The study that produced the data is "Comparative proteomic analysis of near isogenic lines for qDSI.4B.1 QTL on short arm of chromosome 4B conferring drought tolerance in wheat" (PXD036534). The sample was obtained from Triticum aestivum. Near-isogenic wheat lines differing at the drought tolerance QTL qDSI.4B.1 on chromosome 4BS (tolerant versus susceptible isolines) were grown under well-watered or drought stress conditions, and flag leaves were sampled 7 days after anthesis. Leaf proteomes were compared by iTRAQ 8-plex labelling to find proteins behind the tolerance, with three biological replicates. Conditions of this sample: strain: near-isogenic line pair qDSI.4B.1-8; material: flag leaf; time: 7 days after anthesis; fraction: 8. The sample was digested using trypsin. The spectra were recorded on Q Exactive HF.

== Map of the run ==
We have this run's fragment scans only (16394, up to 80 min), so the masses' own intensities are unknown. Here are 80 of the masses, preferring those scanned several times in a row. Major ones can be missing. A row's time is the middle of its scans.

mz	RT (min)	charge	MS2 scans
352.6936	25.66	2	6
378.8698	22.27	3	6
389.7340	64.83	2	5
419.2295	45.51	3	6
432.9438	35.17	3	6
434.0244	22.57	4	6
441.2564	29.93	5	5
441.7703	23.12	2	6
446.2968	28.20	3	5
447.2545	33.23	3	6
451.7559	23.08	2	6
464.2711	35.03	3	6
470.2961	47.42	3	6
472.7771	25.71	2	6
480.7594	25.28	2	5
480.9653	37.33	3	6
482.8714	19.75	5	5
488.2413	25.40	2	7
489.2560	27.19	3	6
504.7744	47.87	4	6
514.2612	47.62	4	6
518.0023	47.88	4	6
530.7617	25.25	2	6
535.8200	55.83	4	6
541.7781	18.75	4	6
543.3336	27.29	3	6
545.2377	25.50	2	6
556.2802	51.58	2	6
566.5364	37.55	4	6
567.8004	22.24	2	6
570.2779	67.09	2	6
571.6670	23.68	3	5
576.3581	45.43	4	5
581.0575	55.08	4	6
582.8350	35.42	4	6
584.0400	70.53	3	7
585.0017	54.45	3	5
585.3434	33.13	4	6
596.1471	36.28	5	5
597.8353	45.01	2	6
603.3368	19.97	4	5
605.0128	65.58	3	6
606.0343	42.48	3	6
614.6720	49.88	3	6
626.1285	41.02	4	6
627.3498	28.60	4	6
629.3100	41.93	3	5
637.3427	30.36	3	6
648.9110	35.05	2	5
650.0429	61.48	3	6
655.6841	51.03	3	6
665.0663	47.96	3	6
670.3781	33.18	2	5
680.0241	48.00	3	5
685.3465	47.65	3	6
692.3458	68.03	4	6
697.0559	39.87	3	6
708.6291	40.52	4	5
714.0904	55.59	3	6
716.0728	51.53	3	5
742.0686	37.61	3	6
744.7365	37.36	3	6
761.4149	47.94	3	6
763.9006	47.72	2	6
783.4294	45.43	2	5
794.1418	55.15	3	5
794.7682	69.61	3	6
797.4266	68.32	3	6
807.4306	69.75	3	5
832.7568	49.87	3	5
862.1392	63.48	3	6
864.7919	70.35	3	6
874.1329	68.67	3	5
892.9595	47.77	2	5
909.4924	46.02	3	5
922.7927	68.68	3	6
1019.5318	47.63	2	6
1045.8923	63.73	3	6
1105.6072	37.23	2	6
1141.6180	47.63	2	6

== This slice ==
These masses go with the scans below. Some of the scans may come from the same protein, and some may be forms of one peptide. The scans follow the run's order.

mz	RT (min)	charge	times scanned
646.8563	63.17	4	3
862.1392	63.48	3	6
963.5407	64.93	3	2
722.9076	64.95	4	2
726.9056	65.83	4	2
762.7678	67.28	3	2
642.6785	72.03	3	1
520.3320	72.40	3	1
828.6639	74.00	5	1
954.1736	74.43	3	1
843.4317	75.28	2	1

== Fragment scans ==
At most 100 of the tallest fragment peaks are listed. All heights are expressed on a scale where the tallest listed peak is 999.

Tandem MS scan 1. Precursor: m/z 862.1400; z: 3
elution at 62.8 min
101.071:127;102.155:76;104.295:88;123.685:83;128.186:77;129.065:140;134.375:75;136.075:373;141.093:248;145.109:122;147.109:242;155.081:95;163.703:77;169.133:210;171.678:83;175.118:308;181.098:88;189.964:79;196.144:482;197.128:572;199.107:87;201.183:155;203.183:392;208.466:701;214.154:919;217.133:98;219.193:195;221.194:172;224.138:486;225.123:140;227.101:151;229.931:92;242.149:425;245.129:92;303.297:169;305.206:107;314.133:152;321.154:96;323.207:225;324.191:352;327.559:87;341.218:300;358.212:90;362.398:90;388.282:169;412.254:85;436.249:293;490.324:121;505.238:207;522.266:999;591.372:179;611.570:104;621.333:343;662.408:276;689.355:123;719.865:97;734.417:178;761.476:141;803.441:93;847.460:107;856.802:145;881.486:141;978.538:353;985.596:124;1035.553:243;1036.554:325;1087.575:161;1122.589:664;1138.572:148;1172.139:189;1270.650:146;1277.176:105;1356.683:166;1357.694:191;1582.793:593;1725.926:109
Best hit: QLVATGK(itraq8)PESFSGPFLVPSYR
Estimated confidence: near certain, 99%
Explained peaks: 101.071 a1, 136.075 immonium Y, 155.081 int. GP, 169.133 int. VP-CO, 175.118 y1, 197.128 int. VP, 199.107 int. PE-CO, 214.154 a2, 217.133 int. PF-CO, 224.138 b2-H2O, 225.123 b2-NH3, 227.101 int. PE, 242.149 b2, 245.129 int. PF, 314.133 int. PES, 321.154 y2-NH3, 323.207 b3-H2O, 324.191 b3-NH3, 341.218 b3, 358.212 int. PFL, 412.254 b4, 490.324 int. GK(itraq8), 505.238 y4-NH3, 522.266 y4, 591.372 int. TGK(itraq8), 621.333 y5, 662.408 int. ATGK(itraq8), 734.417 y6, 881.486 y7, 978.538 y8, 985.596 b7-NH3, 1035.553 y9, 1036.554 y16++, 1122.589 y10, 1172.139 y19++, 1356.683 y12, 1357.694 y12 isotope, 1582.793 y14

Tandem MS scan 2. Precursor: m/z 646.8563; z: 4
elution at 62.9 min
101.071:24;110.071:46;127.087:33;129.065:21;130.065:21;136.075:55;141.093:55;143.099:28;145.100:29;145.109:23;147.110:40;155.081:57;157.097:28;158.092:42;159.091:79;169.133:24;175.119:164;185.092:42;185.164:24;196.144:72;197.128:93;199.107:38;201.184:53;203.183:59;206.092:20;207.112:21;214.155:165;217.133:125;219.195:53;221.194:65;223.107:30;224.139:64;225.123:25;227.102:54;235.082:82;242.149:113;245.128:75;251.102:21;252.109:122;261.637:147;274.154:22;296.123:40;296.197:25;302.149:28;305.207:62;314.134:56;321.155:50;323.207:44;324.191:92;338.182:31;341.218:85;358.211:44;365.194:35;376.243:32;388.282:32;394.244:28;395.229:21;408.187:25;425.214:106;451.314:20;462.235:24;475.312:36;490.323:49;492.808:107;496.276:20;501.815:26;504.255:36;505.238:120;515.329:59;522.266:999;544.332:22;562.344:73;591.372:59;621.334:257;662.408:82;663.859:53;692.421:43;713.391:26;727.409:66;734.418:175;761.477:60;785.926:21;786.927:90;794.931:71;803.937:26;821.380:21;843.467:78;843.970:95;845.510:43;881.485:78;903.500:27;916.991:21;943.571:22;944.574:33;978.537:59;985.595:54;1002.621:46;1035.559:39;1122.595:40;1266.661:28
Same neutral mass as scan 1, in a different charge state and at about the same time. The peaks in common include scan 1's y1, y4, y5, y6, y7, y8, y9 and y10.
Best hit: QLVATGK(itraq8)PESFSGPFLVPSYR
Estimated confidence: near certain, 99%
Explained peaks: 101.071 a1, 127.087 int. GP-CO, 136.075 immonium Y, 155.081 int. GP, 157.097 int. PS-CO, 158.092 y1-NH3, 169.133 int. VP-CO, 175.119 y1, 185.092 int. PS, 197.128 int. VP, 199.107 int. PE-CO, 214.155 a2, 217.133 int. PF-CO, 223.107 int. SY-CO, 224.139 b2-H2O, 225.123 b2-NH3, 227.102 int. PE, 242.149 b2, 245.128 int. PF, 251.102 int. SY, 261.637 y4++, 296.123 int. PES-H2O, 302.149 int. GPF, 314.134 int. PES, 321.155 y2-NH3, 323.207 b3-H2O, 324.191 b3-NH3, 338.182 y2, 341.218 b3, 358.211 int. PFL, 394.244 b4-H2O, 395.229 b4-NH3, 408.187 y3-NH3, 425.214 y3, 492.808 b7-H2O++, 496.276 b5-NH3, 501.815 b7++, 504.255 y4-H2O, 505.238 y4-NH3, 522.266 y4, 591.372 int. TGK(itraq8), 621.334 y5, 662.408 int. ATGK(itraq8), 734.418 y6, 794.931 b13-H2O++, 803.937 b13++, 843.467 b14-H2O++, 843.970 b14-H2O++ isotope, 881.485 y7, 916.991 b15-H2O++, 978.537 y8, 985.595 b7-NH3, 1002.621 b7, 1035.559 y9, 1122.595 y10

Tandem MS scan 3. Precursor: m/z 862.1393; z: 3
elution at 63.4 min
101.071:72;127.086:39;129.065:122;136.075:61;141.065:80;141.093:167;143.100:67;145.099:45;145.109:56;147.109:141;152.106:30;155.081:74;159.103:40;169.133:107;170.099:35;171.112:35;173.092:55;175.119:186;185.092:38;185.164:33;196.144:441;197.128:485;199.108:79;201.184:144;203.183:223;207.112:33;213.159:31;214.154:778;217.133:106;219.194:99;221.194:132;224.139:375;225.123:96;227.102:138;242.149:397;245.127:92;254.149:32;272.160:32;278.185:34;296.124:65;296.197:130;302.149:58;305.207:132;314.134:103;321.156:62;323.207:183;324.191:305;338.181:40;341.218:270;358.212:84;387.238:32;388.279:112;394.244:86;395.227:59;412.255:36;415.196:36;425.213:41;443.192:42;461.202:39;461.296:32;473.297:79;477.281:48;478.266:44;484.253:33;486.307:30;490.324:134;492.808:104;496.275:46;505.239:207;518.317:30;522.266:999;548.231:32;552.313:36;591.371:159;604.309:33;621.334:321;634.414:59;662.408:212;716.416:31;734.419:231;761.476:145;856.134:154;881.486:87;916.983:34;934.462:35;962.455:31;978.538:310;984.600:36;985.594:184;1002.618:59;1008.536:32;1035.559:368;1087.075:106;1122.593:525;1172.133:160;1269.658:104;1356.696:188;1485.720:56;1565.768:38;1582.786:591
Same neutral mass as scan 2, at another charge and at about the same time. Shared peaks include that scan's y3, y4, y5, y6, y7, y8, y9 and y10.
Best hit: QLVATGK(itraq8)PESFSGPFLVPSYR
Estimated confidence: near certain, 99%
Explained peaks: 101.071 a1, 127.086 int. GP-CO, 136.075 immonium Y, 155.081 int. GP, 169.133 int. VP-CO, 171.112 int. VA, 173.092 int. AT, 175.119 y1, 185.092 int. PS, 185.164 int. LV-CO, 197.128 int. VP, 199.108 int. PE-CO, 213.159 int. LV, 214.154 a2, 217.133 int. PF-CO, 224.139 b2-H2O, 225.123 b2-NH3, 227.102 int. PE, 242.149 b2, 245.127 int. PF, 254.149 int. VAT-H2O, 272.160 int. VAT, 296.124 int. PES-H2O, 302.149 int. GPF, 314.134 int. PES, 321.156 y2-NH3, 323.207 b3-H2O, 324.191 b3-NH3, 338.181 y2, 341.218 b3, 358.212 int. PFL, 394.244 b4-H2O, 395.227 b4-NH3, 412.255 b4, 425.213 y3, 461.202 int. PESF, 492.808 b7-H2O++, 496.275 b5-NH3, 505.239 y4-NH3, 522.266 y4, 548.231 int. PESFS, 552.313 b6-H2O, 591.371 int. TGK(itraq8), 604.309 y5-NH3, 621.334 y5, 662.408 int. ATGK(itraq8), 734.419 y6, 856.134 precursor-H2O+++, 881.486 y7, 978.538 y8, 985.594 b7-NH3, 1002.618 b7, 1035.559 y9, 1087.075 y17++, 1122.593 y10, 1172.133 y19++, 1269.658 y11, 1356.696 y12, 1565.768 y14-NH3, 1582.786 y14

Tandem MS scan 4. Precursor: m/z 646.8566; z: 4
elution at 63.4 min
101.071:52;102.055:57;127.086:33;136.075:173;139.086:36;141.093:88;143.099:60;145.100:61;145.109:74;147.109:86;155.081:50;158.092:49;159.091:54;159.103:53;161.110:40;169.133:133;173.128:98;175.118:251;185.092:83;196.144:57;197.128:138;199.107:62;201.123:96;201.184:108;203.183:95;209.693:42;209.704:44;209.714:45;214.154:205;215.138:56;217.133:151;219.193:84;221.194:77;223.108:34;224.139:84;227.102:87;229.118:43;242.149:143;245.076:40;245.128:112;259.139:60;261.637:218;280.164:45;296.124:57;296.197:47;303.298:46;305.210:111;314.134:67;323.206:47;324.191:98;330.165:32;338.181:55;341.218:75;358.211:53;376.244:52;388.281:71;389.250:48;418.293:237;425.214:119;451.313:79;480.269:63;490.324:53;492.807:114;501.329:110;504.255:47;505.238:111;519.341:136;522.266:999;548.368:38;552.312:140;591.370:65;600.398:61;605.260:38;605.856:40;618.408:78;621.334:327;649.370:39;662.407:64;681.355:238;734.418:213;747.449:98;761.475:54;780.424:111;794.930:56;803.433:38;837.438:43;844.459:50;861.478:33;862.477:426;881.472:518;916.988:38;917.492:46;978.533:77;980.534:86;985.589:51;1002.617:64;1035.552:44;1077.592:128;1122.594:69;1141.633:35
The same neutral mass as scan 1, at another charge. Shared peaks include scan 1's b3, y1, y4, y5, y6, y8, y9 and y10.
Best hit: QLVATGK(itraq8)PESFSGPFLVPSYR
Estimated confidence: near certain, 99%
Explained peaks: 101.071 a1, 102.055 immonium E, 127.086 int. GP-CO, 136.075 immonium Y, 155.081 int. GP, 158.092 y1-NH3, 169.133 int. VP-CO, 175.118 y1, 185.092 int. PS, 197.128 int. VP, 199.107 int. PE-CO, 214.154 a2, 217.133 int. PF-CO, 224.139 b2-H2O, 227.102 int. PE, 242.149 b2, 245.128 int. PF, 261.637 y4++, 296.124 int. PES-H2O, 305.210 tag ion, 314.134 int. PES, 323.206 b3-H2O, 324.191 b3-NH3, 338.181 y2, 341.218 b3, 358.211 int. PFL, 425.214 y3, 492.807 b7-H2O++, 504.255 y4-H2O, 505.238 y4-NH3, 522.266 y4, 552.312 b6-H2O, 605.856 b9-H2O++, 621.334 y5, 649.370 b10-H2O++, 662.407 int. ATGK(itraq8), 734.418 y6, 794.930 b13-H2O++, 916.988 b15-H2O++, 917.492 b15-NH3++, 978.533 y8, 985.589 b7-NH3, 1002.617 b7, 1035.552 y9, 1122.594 y10

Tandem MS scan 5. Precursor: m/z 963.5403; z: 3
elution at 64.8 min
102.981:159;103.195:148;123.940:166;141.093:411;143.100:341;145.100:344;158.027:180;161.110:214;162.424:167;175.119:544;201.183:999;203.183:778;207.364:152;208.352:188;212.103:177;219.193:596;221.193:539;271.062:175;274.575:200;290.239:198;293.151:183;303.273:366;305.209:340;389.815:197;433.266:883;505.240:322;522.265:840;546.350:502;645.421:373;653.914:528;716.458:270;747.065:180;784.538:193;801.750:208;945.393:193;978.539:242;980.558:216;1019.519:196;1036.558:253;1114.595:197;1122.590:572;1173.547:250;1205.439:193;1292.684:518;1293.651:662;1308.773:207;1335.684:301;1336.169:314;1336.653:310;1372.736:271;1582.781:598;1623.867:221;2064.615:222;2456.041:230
Compared with scan 1, the neutral mass is about 304.20 Da heavier. Recurring here: that scan's y1, y4, y8, y10, y14 and y16++. Shifted by that mass: that scan's b2 to 546.350, b3 to 645.421, b4 to 716.458.
Best hit: (itraq8)-QLVATGK(itraq8)PESFSGPFLVPSYR
Estimated confidence: near certain, 99%
Explained peaks: 175.119 y1, 305.209 tag ion, 433.266 b1, 505.240 y4-NH3, 522.265 y4, 546.350 b2, 645.421 b3, 653.914 b7++, 716.458 b4, 978.539 y8, 1036.558 y16++, 1122.590 y10, 1582.781 y14

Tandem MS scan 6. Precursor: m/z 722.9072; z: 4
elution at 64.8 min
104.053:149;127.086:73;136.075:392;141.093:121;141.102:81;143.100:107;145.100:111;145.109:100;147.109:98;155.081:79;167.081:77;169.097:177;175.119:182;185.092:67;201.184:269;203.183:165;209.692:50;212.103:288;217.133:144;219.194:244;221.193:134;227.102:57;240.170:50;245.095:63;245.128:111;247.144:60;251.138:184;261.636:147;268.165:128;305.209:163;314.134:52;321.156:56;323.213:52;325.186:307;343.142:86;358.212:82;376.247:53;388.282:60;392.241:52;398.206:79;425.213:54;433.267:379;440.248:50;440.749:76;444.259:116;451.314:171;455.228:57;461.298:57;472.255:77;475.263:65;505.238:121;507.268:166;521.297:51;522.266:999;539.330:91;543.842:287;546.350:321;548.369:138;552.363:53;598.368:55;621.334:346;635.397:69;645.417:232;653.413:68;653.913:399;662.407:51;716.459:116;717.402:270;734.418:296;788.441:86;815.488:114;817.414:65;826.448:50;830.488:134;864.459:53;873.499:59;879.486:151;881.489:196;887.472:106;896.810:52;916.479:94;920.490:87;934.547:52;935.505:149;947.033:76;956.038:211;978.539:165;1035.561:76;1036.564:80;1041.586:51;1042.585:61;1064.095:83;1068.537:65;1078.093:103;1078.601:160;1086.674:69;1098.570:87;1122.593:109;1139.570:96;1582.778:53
Same neutral mass as scan 5, at another charge and at about the same time. The peaks in common include scan 5's b4, b7++, y1, y4, y8, y10, y14 and y16++.
Best hit: (itraq8)-QLVATGK(itraq8)PESFSGPFLVPSYR
Estimated confidence: near certain, 99%
Explained peaks: 127.086 int. GP-CO, 136.075 immonium Y, 155.081 int. GP, 167.081 int. PS-H2O, 175.119 y1, 185.092 int. PS, 217.133 int. PF-CO, 227.102 int. PE, 245.128 int. PF, 261.636 y4++, 314.134 int. PES, 321.156 y2-NH3, 358.212 int. PFL, 425.213 y3, 433.267 b1, 505.238 y4-NH3, 522.266 y4, 546.350 b2, 621.334 y5, 645.417 b3, 653.913 b7++, 716.459 b4, 734.418 y6, 864.459 y7-NH3, 881.489 y7, 947.033 b13-H2O++, 956.038 b13++, 978.539 y8, 1035.561 y9, 1036.564 y16++, 1078.093 b15++, 1078.601 b15++ isotope, 1122.593 y10, 1582.778 y14

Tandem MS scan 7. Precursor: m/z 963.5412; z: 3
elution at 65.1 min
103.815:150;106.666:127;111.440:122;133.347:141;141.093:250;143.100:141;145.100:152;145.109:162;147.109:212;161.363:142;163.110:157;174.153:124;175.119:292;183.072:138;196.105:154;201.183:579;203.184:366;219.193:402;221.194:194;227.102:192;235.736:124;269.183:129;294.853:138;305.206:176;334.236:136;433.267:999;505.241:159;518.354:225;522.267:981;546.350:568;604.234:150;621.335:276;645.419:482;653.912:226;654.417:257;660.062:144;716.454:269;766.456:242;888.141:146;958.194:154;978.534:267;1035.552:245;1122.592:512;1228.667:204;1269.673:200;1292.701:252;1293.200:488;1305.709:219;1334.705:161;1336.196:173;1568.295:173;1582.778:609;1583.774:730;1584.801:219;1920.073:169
The same neutral mass as scan 6, at another charge and at about the same time. Shared peaks include scan 6's b7++, y1, y4, y5, y8, y9, y10 and y14.
Best hit: (itraq8)-QLVATGK(itraq8)PESFSGPFLVPSYR
Estimated confidence: near certain, 99%
Explained peaks: 175.119 y1, 227.102 int. PE, 433.267 b1, 505.241 y4-NH3, 518.354 a2, 522.267 y4, 546.350 b2, 621.335 y5, 645.419 b3, 653.912 b7++, 654.417 b7++ isotope, 716.454 b4, 978.534 y8, 1035.552 y9, 1122.592 y10, 1228.667 y20++, 1269.673 y11, 1582.778 y14, 1583.774 y14 isotope

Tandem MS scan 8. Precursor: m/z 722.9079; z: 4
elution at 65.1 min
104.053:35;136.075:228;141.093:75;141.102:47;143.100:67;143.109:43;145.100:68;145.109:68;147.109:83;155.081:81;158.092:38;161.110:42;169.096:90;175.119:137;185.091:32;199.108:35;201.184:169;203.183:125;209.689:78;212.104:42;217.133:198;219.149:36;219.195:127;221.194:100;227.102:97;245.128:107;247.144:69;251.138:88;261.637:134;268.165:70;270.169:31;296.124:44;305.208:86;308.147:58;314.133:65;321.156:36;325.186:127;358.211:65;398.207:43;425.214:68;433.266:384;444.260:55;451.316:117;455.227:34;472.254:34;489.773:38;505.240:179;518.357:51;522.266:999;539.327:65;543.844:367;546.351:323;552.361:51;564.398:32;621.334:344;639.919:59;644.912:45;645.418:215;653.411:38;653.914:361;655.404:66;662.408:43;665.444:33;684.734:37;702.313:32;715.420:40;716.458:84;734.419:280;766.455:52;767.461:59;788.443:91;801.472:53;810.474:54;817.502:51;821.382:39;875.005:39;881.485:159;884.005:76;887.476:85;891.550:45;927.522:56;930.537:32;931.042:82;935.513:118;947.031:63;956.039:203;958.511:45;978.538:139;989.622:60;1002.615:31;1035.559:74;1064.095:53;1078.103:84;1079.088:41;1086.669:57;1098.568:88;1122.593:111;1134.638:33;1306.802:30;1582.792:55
Same neutral mass as scan 7, at another charge and at about the same time. Shared peaks include that scan's b7++, y1, y4, y5, y8, y9, y10 and y14.
Best hit: (itraq8)-QLVATGK(itraq8)PESFSGPFLVPSYR
Estimated confidence: near certain, 99%
Explained peaks: 136.075 immonium Y, 155.081 int. GP, 158.092 y1-NH3, 175.119 y1, 185.091 int. PS, 199.108 int. PE-CO, 217.133 int. PF-CO, 227.102 int. PE, 245.128 int. PF, 261.637 y4++, 296.124 int. PES-H2O, 314.133 int. PES, 321.156 y2-NH3, 358.211 int. PFL, 425.214 y3, 433.266 b1, 489.773 y8++, 505.240 y4-NH3, 518.357 a2, 522.266 y4, 546.351 b2, 621.334 y5, 644.912 b7-H2O++, 645.418 b3, 653.914 b7++, 662.408 int. ATGK(itraq8), 716.458 b4, 734.419 y6, 801.472 b10-H2O++, 810.474 b10++, 817.502 b5, 875.005 b11-H2O++, 881.485 y7, 884.005 b11++, 927.522 b12++, 947.031 b13-H2O++, 956.039 b13++, 978.538 y8, 1035.559 y9, 1078.103 b15++, 1122.593 y10, 1134.638 b16++, 1582.792 y14

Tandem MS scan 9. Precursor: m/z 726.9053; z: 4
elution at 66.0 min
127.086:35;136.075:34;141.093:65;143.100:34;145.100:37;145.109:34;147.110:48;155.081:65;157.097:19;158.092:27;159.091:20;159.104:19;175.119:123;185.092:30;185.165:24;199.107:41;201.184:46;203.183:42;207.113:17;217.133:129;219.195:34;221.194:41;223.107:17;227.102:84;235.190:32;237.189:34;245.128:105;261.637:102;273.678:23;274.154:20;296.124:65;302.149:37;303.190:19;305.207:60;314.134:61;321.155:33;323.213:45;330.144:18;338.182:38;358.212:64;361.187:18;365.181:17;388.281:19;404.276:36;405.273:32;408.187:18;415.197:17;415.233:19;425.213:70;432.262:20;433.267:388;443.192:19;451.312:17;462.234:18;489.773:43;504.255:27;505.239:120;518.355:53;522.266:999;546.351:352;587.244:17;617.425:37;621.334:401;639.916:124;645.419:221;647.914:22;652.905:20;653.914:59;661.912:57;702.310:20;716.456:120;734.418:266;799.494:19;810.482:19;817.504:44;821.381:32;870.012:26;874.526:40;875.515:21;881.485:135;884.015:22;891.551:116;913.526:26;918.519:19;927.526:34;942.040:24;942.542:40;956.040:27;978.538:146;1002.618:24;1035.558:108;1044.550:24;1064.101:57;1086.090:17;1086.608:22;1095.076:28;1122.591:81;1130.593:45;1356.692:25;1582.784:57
Compared with scan 8, the neutral mass is about 15.99 Da heavier. Recurring here: that scan's y4++, y5, y6, y7, y8, y8++, y9 and y10. Shifted by that mass, divided by the ion's charge: that scan's b15++ to 1086.090.
Best hit: (itraq8)-QLVATGK(itraq8)P(ox)ESFSGPFLVPSYR
Estimated confidence: likely, 70%
Explained peaks: 127.086 int. GP-CO, 136.075 immonium Y, 155.081 int. GP, 157.097 int. PS-CO, 158.092 y1-NH3, 175.119 y1, 185.092 int. PS, 217.133 int. PF-CO, 245.128 int. PF, 261.637 y4++, 302.149 int. GPF, 321.155 y2-NH3, 338.182 y2, 358.212 int. PFL, 405.273 a1, 408.187 y3-NH3, 415.233 int. GPFL, 425.213 y3, 433.267 b1, 489.773 y8++, 504.255 y4-H2O, 505.239 y4-NH3, 518.355 a2, 522.266 y4, 546.351 b2, 617.425 a3, 621.334 y5, 645.419 b3, 653.914 b7++, 716.456 b4, 734.418 y6, 799.494 b5-H2O, 817.504 b5, 874.526 b6, 881.485 y7, 978.538 y8, 1035.558 y9, 1044.550 y16++, 1086.090 b15++, 1095.076 y17++, 1122.591 y10, 1130.593 y18++, 1356.692 y12

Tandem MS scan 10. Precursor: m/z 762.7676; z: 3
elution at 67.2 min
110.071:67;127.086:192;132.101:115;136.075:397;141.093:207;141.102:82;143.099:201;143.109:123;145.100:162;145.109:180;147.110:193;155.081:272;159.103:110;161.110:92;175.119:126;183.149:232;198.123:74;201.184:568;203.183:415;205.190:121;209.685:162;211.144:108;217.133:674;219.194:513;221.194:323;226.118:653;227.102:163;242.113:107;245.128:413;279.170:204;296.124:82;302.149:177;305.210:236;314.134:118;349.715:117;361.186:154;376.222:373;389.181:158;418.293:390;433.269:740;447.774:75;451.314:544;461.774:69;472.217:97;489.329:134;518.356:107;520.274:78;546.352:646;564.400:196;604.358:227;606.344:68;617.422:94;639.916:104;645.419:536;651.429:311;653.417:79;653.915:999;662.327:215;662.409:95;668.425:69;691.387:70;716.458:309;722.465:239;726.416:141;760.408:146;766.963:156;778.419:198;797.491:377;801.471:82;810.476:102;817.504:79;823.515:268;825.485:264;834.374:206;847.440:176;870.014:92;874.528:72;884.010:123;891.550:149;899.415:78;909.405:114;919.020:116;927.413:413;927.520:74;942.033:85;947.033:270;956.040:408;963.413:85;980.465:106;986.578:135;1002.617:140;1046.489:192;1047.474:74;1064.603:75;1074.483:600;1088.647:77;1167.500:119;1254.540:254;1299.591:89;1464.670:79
Compared with scan 5, the neutral mass is about 602.32 Da lighter. Shared peaks include scan 5's b1, b2, b3, b4 and b7++. Shifted by that mass: scan 5's y8 to 376.222 (y3 here), y10 to 520.274 (y5 here), y14 to 980.465 (y9 here).
Best hit: (itraq8)-QLVATGK(itraq8)PESFSGPFL
Estimated confidence: near certain, 99%
Explained peaks: 132.101 y1, 242.113 int. SGP, 279.170 y2, 296.124 int. PES-H2O, 302.149 int. GPF, 305.210 tag ion, 314.134 int. PES, 376.222 y3, 389.181 int. FSGP, 433.269 b1, 518.356 a2, 520.274 y5, 546.352 b2, 617.422 a3, 645.419 b3, 653.915 b7++, 662.409 int. ATGK(itraq8), 716.458 b4, 766.963 b9++, 801.471 b10-H2O++, 810.476 b10++, 817.504 b5, 874.528 b6, 884.010 b11++, 919.020 b12-NH3++, 927.520 b12++, 947.033 b13-H2O++, 956.040 b13++, 980.465 y9

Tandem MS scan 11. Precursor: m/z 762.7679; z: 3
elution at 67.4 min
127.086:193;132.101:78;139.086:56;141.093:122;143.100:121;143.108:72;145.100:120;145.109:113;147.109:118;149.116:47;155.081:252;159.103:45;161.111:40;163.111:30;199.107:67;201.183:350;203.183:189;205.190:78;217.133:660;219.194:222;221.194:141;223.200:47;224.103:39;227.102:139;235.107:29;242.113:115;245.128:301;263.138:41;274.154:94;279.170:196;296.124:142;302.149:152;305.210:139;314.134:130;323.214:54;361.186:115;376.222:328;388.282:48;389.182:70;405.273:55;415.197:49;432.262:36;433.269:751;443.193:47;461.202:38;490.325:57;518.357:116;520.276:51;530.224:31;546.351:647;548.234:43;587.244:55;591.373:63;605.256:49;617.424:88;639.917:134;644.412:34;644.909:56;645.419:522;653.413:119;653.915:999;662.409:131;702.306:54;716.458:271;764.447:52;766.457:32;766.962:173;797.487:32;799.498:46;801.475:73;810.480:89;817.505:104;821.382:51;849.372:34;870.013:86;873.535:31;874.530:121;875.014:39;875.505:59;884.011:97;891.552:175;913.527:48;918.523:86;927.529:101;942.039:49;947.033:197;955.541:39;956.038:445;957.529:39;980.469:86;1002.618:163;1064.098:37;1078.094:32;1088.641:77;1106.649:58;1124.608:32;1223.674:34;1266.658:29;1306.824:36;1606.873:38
Same precursor as scan 10 and at about the same time. Shared peaks include that scan's b11++, b12++, b13++, y1, y2, y3, y5 and y9.
Best hit: (itraq8)-QLVATGK(itraq8)PESFSGPFL
Estimated confidence: near certain, 99%
Explained peaks: 127.086 int. GP-CO, 132.101 y1, 155.081 int. GP, 199.107 int. PE-CO, 217.133 int. PF-CO, 224.103 int. SGP-H2O, 227.102 int. PE, 235.107 int. SF, 242.113 int. SGP, 245.128 int. PF, 279.170 y2, 296.124 int. PES-H2O, 302.149 int. GPF, 305.210 tag ion, 314.134 int. PES, 376.222 y3, 389.182 int. FSGP, 405.273 a1, 433.269 b1, 461.202 int. PESF, 490.325 int. GK(itraq8), 518.357 a2, 520.276 y5, 546.351 b2, 548.234 int. PESFS, 591.373 int. TGK(itraq8), 605.256 int. PESFSG, 617.424 a3, 644.909 b7-H2O++, 645.419 b3, 653.915 b7++, 662.409 int. ATGK(itraq8), 716.458 b4, 766.962 b9++, 799.498 b5-H2O, 801.475 b10-H2O++, 810.480 b10++, 817.505 b5, 874.530 b6, 875.014 b11-H2O++, 875.505 b11-NH3++, 884.011 b11++, 918.523 b12-H2O++, 927.529 b12++, 947.033 b13-H2O++, 956.038 b13++, 980.469 y9, 1078.094 b15++, 1306.824 b7

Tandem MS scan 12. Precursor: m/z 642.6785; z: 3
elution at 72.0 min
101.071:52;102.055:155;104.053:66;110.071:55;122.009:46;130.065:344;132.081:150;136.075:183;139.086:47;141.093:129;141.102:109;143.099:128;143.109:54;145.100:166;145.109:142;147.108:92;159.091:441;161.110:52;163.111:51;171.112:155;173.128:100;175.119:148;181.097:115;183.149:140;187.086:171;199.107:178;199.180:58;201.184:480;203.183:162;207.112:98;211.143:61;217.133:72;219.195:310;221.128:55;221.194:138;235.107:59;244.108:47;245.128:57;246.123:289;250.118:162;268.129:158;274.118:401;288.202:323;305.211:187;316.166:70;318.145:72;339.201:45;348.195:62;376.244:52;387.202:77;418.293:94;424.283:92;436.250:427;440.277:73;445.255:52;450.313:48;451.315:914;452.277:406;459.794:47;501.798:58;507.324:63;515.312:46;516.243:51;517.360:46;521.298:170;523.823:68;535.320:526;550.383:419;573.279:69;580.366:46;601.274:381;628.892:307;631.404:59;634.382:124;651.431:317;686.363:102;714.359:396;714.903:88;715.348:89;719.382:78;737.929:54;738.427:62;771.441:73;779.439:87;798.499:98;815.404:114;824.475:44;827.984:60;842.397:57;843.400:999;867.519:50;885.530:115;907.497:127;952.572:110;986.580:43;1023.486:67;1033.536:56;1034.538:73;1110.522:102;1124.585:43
Best hit: (itraq8)-FC(mmts)LEPTSFTVK(itraq8)
Estimated confidence: near certain, 99%
Explained peaks: 102.055 immonium E, 305.211 tag ion, 424.283 a1, 451.315 y1, 452.277 b1, 550.383 y2, 573.279 a2, 601.274 b2, 651.431 y3, 686.363 a3, 714.359 b3, 798.499 y4, 815.404 a4, 843.400 b4, 867.519 y5-H2O, 885.530 y5, 986.580 y6, 1023.486 b6-H2O, 1110.522 b7-H2O

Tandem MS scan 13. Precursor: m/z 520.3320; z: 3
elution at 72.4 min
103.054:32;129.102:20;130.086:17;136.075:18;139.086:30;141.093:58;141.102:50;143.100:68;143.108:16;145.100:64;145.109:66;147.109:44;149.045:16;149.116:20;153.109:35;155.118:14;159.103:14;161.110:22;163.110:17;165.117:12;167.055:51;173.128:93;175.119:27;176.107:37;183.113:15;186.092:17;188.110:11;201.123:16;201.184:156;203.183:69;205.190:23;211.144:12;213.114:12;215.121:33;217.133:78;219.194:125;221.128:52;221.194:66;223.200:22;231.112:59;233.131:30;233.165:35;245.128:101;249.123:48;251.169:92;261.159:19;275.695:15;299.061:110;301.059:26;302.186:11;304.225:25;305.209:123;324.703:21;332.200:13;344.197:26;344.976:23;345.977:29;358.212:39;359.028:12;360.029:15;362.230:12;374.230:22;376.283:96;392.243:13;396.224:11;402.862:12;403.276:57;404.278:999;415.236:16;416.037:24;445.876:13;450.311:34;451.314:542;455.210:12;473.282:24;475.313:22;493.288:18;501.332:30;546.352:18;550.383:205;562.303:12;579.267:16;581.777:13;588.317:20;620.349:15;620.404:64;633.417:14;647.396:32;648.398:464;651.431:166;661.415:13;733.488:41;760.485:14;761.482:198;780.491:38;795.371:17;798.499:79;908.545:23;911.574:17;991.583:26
Best hit: (itraq8)-VPFLFTVK(itraq8)
Estimated confidence: near certain, 99%
Explained peaks: 173.128 int. TV-CO, 183.113 int. TV-H2O, 201.123 int. TV, 217.133 int. PF-CO, 221.128 int. FT-CO, 231.112 int. FT-H2O, 233.165 int. FL-CO, 245.128 int. PF, 249.123 int. FT, 261.159 int. FL, 275.695 y2++, 305.209 tag ion, 358.212 int. PFL, 376.283 a1, 404.278 b1, 451.314 y1, 501.332 b2, 550.383 y2, 620.404 a3, 633.417 y3-H2O, 648.398 b3, 651.431 y3, 733.488 a4, 761.482 b4, 780.491 y4-H2O, 798.499 y4, 908.545 b5, 911.574 y5, 991.583 b6-H2O

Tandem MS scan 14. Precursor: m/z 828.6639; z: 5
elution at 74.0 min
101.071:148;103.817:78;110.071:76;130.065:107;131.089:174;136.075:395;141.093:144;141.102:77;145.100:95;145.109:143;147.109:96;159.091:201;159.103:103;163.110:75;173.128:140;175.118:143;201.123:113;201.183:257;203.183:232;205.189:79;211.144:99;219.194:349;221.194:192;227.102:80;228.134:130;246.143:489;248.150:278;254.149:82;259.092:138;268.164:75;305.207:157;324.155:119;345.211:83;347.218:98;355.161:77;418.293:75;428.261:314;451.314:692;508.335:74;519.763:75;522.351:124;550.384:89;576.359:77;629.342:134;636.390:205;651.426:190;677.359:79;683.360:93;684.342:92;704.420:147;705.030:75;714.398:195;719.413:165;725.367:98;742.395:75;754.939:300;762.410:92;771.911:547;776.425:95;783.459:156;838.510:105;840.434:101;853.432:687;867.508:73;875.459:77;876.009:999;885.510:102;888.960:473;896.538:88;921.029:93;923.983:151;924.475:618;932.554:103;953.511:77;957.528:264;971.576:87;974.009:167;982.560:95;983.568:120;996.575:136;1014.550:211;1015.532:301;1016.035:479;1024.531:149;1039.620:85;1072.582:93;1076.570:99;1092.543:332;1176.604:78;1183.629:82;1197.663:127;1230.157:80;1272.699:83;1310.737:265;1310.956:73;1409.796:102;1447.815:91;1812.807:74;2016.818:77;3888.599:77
Best hit: (itraq8)-FEEK(itraq8)DGIDYAAVTVQLPGGERVPFLFTVK(itraq8) with an M+1 precursor
Estimated confidence: near certain, 99%
Explained peaks: 101.071 immonium Q, 136.075 immonium Y, 268.164 int. LPG, 305.207 tag ion, 451.314 y1, 550.384 y2, 629.342 b5++, 651.426 y3, 714.398 b7++, 771.911 b8++, 853.432 b9++, 867.508 y13-NH3++, 876.009 y13++, 888.960 b10++, 924.475 b11++, 932.554 y14++, 974.009 b12++, 996.575 y15++, 1015.532 b13-H2O++, 1016.035 b13-NH3++, 1024.531 b13++, 1076.570 b24+++, 1409.796 b7-H2O

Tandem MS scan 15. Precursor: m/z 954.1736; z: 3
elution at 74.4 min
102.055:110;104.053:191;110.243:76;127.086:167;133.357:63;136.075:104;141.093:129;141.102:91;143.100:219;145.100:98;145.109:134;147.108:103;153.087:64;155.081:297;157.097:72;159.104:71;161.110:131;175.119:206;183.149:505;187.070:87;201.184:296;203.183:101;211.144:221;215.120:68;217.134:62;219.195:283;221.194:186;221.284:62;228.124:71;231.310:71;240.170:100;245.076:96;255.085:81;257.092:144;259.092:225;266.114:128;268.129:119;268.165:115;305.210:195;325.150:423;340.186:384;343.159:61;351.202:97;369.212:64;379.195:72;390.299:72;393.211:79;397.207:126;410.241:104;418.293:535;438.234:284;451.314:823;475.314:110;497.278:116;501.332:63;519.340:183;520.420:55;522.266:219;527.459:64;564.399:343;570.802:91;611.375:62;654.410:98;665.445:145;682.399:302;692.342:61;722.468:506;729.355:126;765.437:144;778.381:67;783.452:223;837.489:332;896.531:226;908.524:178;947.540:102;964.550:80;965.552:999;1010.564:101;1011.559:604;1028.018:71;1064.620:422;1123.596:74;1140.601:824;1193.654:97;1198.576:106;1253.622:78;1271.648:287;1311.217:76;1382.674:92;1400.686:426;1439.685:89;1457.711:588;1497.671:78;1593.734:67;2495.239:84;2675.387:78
Best hit: (itraq8)-LTYTLDEMEGPLEVGADGTLK(itraq8)
Estimated confidence: near certain, 99%
Explained peaks: 102.055 immonium E, 104.053 immonium M, 127.086 int. GP-CO, 136.075 immonium Y, 155.081 int. GP, 157.097 int. VG, 183.149 int. PL-CO, 187.070 int. EG, 211.144 int. PL, 245.076 int. DE, 268.165 int. GPL, 305.210 tag ion, 340.186 int. PLE, 343.159 int. VGAD, 390.299 a1, 397.207 int. EGPL, 410.241 y5-H2O++, 418.293 b1, 451.314 y1, 501.332 b2-H2O, 519.340 b2, 564.399 y2, 654.410 a3, 665.445 y3, 682.399 b3, 722.468 y4, 765.437 b4-H2O, 783.452 b4, 837.489 y5, 896.531 b5, 908.524 y6, 947.540 y7-H2O, 965.552 y7, 1011.559 b6, 1064.620 y8, 1140.601 b7, 1193.654 y9, 1253.622 b8-H2O, 1271.648 b8, 1382.674 b9-H2O, 1400.686 b9, 1439.685 b10-H2O, 1457.711 b10

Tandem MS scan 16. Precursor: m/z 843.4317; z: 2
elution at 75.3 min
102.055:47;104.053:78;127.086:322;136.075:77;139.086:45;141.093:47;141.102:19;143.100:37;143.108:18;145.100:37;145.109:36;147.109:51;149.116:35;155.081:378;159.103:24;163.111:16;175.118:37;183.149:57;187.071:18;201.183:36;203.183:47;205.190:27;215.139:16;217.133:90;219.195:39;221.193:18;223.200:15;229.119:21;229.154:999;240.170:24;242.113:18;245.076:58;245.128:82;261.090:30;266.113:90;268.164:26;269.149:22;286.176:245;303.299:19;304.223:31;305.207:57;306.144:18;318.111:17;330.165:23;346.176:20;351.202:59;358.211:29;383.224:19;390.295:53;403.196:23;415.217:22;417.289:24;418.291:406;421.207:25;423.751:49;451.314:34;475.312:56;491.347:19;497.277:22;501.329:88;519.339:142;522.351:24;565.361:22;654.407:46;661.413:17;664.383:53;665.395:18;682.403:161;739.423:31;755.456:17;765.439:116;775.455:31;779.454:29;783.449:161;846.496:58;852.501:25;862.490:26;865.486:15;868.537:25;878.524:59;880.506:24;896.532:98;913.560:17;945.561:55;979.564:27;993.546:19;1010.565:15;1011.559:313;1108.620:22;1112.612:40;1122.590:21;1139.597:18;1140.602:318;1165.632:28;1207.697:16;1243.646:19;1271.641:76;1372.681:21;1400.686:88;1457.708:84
Against scan 15, the neutral mass is about 1174.65 Da lighter. The peaks in common include scan 15's b3, b4, b5, b6, b7, b8, b9 and b10.
Best hit: (itraq8)-LTYTLDEMEGPL
Estimated confidence: near certain, 99%
Explained peaks: 102.055 immonium E, 104.053 immonium M, 127.086 int. GP-CO, 136.075 immonium Y, 155.081 int. GP, 187.071 int. EG, 215.139 int. TL, 229.119 int. LD, 229.154 y2, 245.076 int. DE, 261.090 int. EM, 268.164 y3-H2O, 286.176 y3, 318.111 int. MEG, 330.165 int. TLD, 390.295 a1, 415.217 y4, 418.291 b1, 491.347 a2, 501.329 b2-H2O, 519.339 b2, 654.407 a3, 682.403 b3, 755.456 a4, 765.439 b4-H2O, 783.449 b4, 868.537 a5, 878.524 b5-H2O, 896.532 b5, 993.546 b6-H2O, 1011.559 b6, 1112.612 a7, 1122.590 b7-H2O, 1140.602 b7, 1243.646 a8, 1271.641 b8, 1372.681 a9, 1400.686 b9, 1457.708 b10

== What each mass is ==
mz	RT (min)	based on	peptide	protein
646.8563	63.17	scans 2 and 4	QLVATGK(itraq8)PESFSGPFLVPSYR	33 kDa subunit of oxygen evolving system of photosystem II (A0A9R1J1K1)
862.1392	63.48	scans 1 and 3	QLVATGK(itraq8)PESFSGPFLVPSYR	33 kDa subunit of oxygen evolving system of photosystem II (A0A9R1J1K1)
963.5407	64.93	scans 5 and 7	(itraq8)-QLVATGK(itraq8)PESFSGPFLVPSYR	33 kDa subunit of oxygen evolving system of photosystem II (A0A9R1J1K1)
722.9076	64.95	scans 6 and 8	(itraq8)-QLVATGK(itraq8)PESFSGPFLVPSYR	33 kDa subunit of oxygen evolving system of photosystem II (A0A9R1J1K1)
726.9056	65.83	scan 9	(itraq8)-QLVATGK(itraq8)P(ox)ESFSGPFLVPSYR (uncertain)	33 kDa subunit of oxygen evolving system of photosystem II (A0A9R1J1K1), if the peptide is right
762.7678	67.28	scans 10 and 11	(itraq8)-QLVATGK(itraq8)PESFSGPFL	33 kDa subunit of oxygen evolving system of photosystem II (A0A9R1J1K1)
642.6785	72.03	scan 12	(itraq8)-FC(mmts)LEPTSFTVK(itraq8)	33 kDa subunit of oxygen evolving system of photosystem II (A0A9R1J1K1)
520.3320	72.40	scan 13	(itraq8)-VPFLFTVK(itraq8)	33 kDa subunit of oxygen evolving system of photosystem II (A0A9R1J1K1)
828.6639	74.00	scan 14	(itraq8)-FEEK(itraq8)DGIDYAAVTVQLPGGERVPFLFTVK(itraq8) with an M+1 precursor	33 kDa subunit of oxygen evolving system of photosystem II (A0A9R1J1K1)
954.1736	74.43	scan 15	(itraq8)-LTYTLDEMEGPLEVGADGTLK(itraq8)	33 kDa subunit of oxygen evolving system of photosystem II (A0A9R1J1K1)
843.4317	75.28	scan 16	(itraq8)-LTYTLDEMEGPL	33 kDa subunit of oxygen evolving system of photosystem II (A0A9R1J1K1)

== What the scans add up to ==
- Scans 1, 2, 3, 4, 5, 6, 7, 8, 10, 11, 12, 13, 14, 15 and 16: 7 peptides of 33 kDa subunit of oxygen evolving system of photosystem II (CAMPLR22A2D_LOCUS2439, A0A9R1J1K1). These scans cover residues 134-144 and 165-235 of its 332 residues. Scan 9 may belong here too.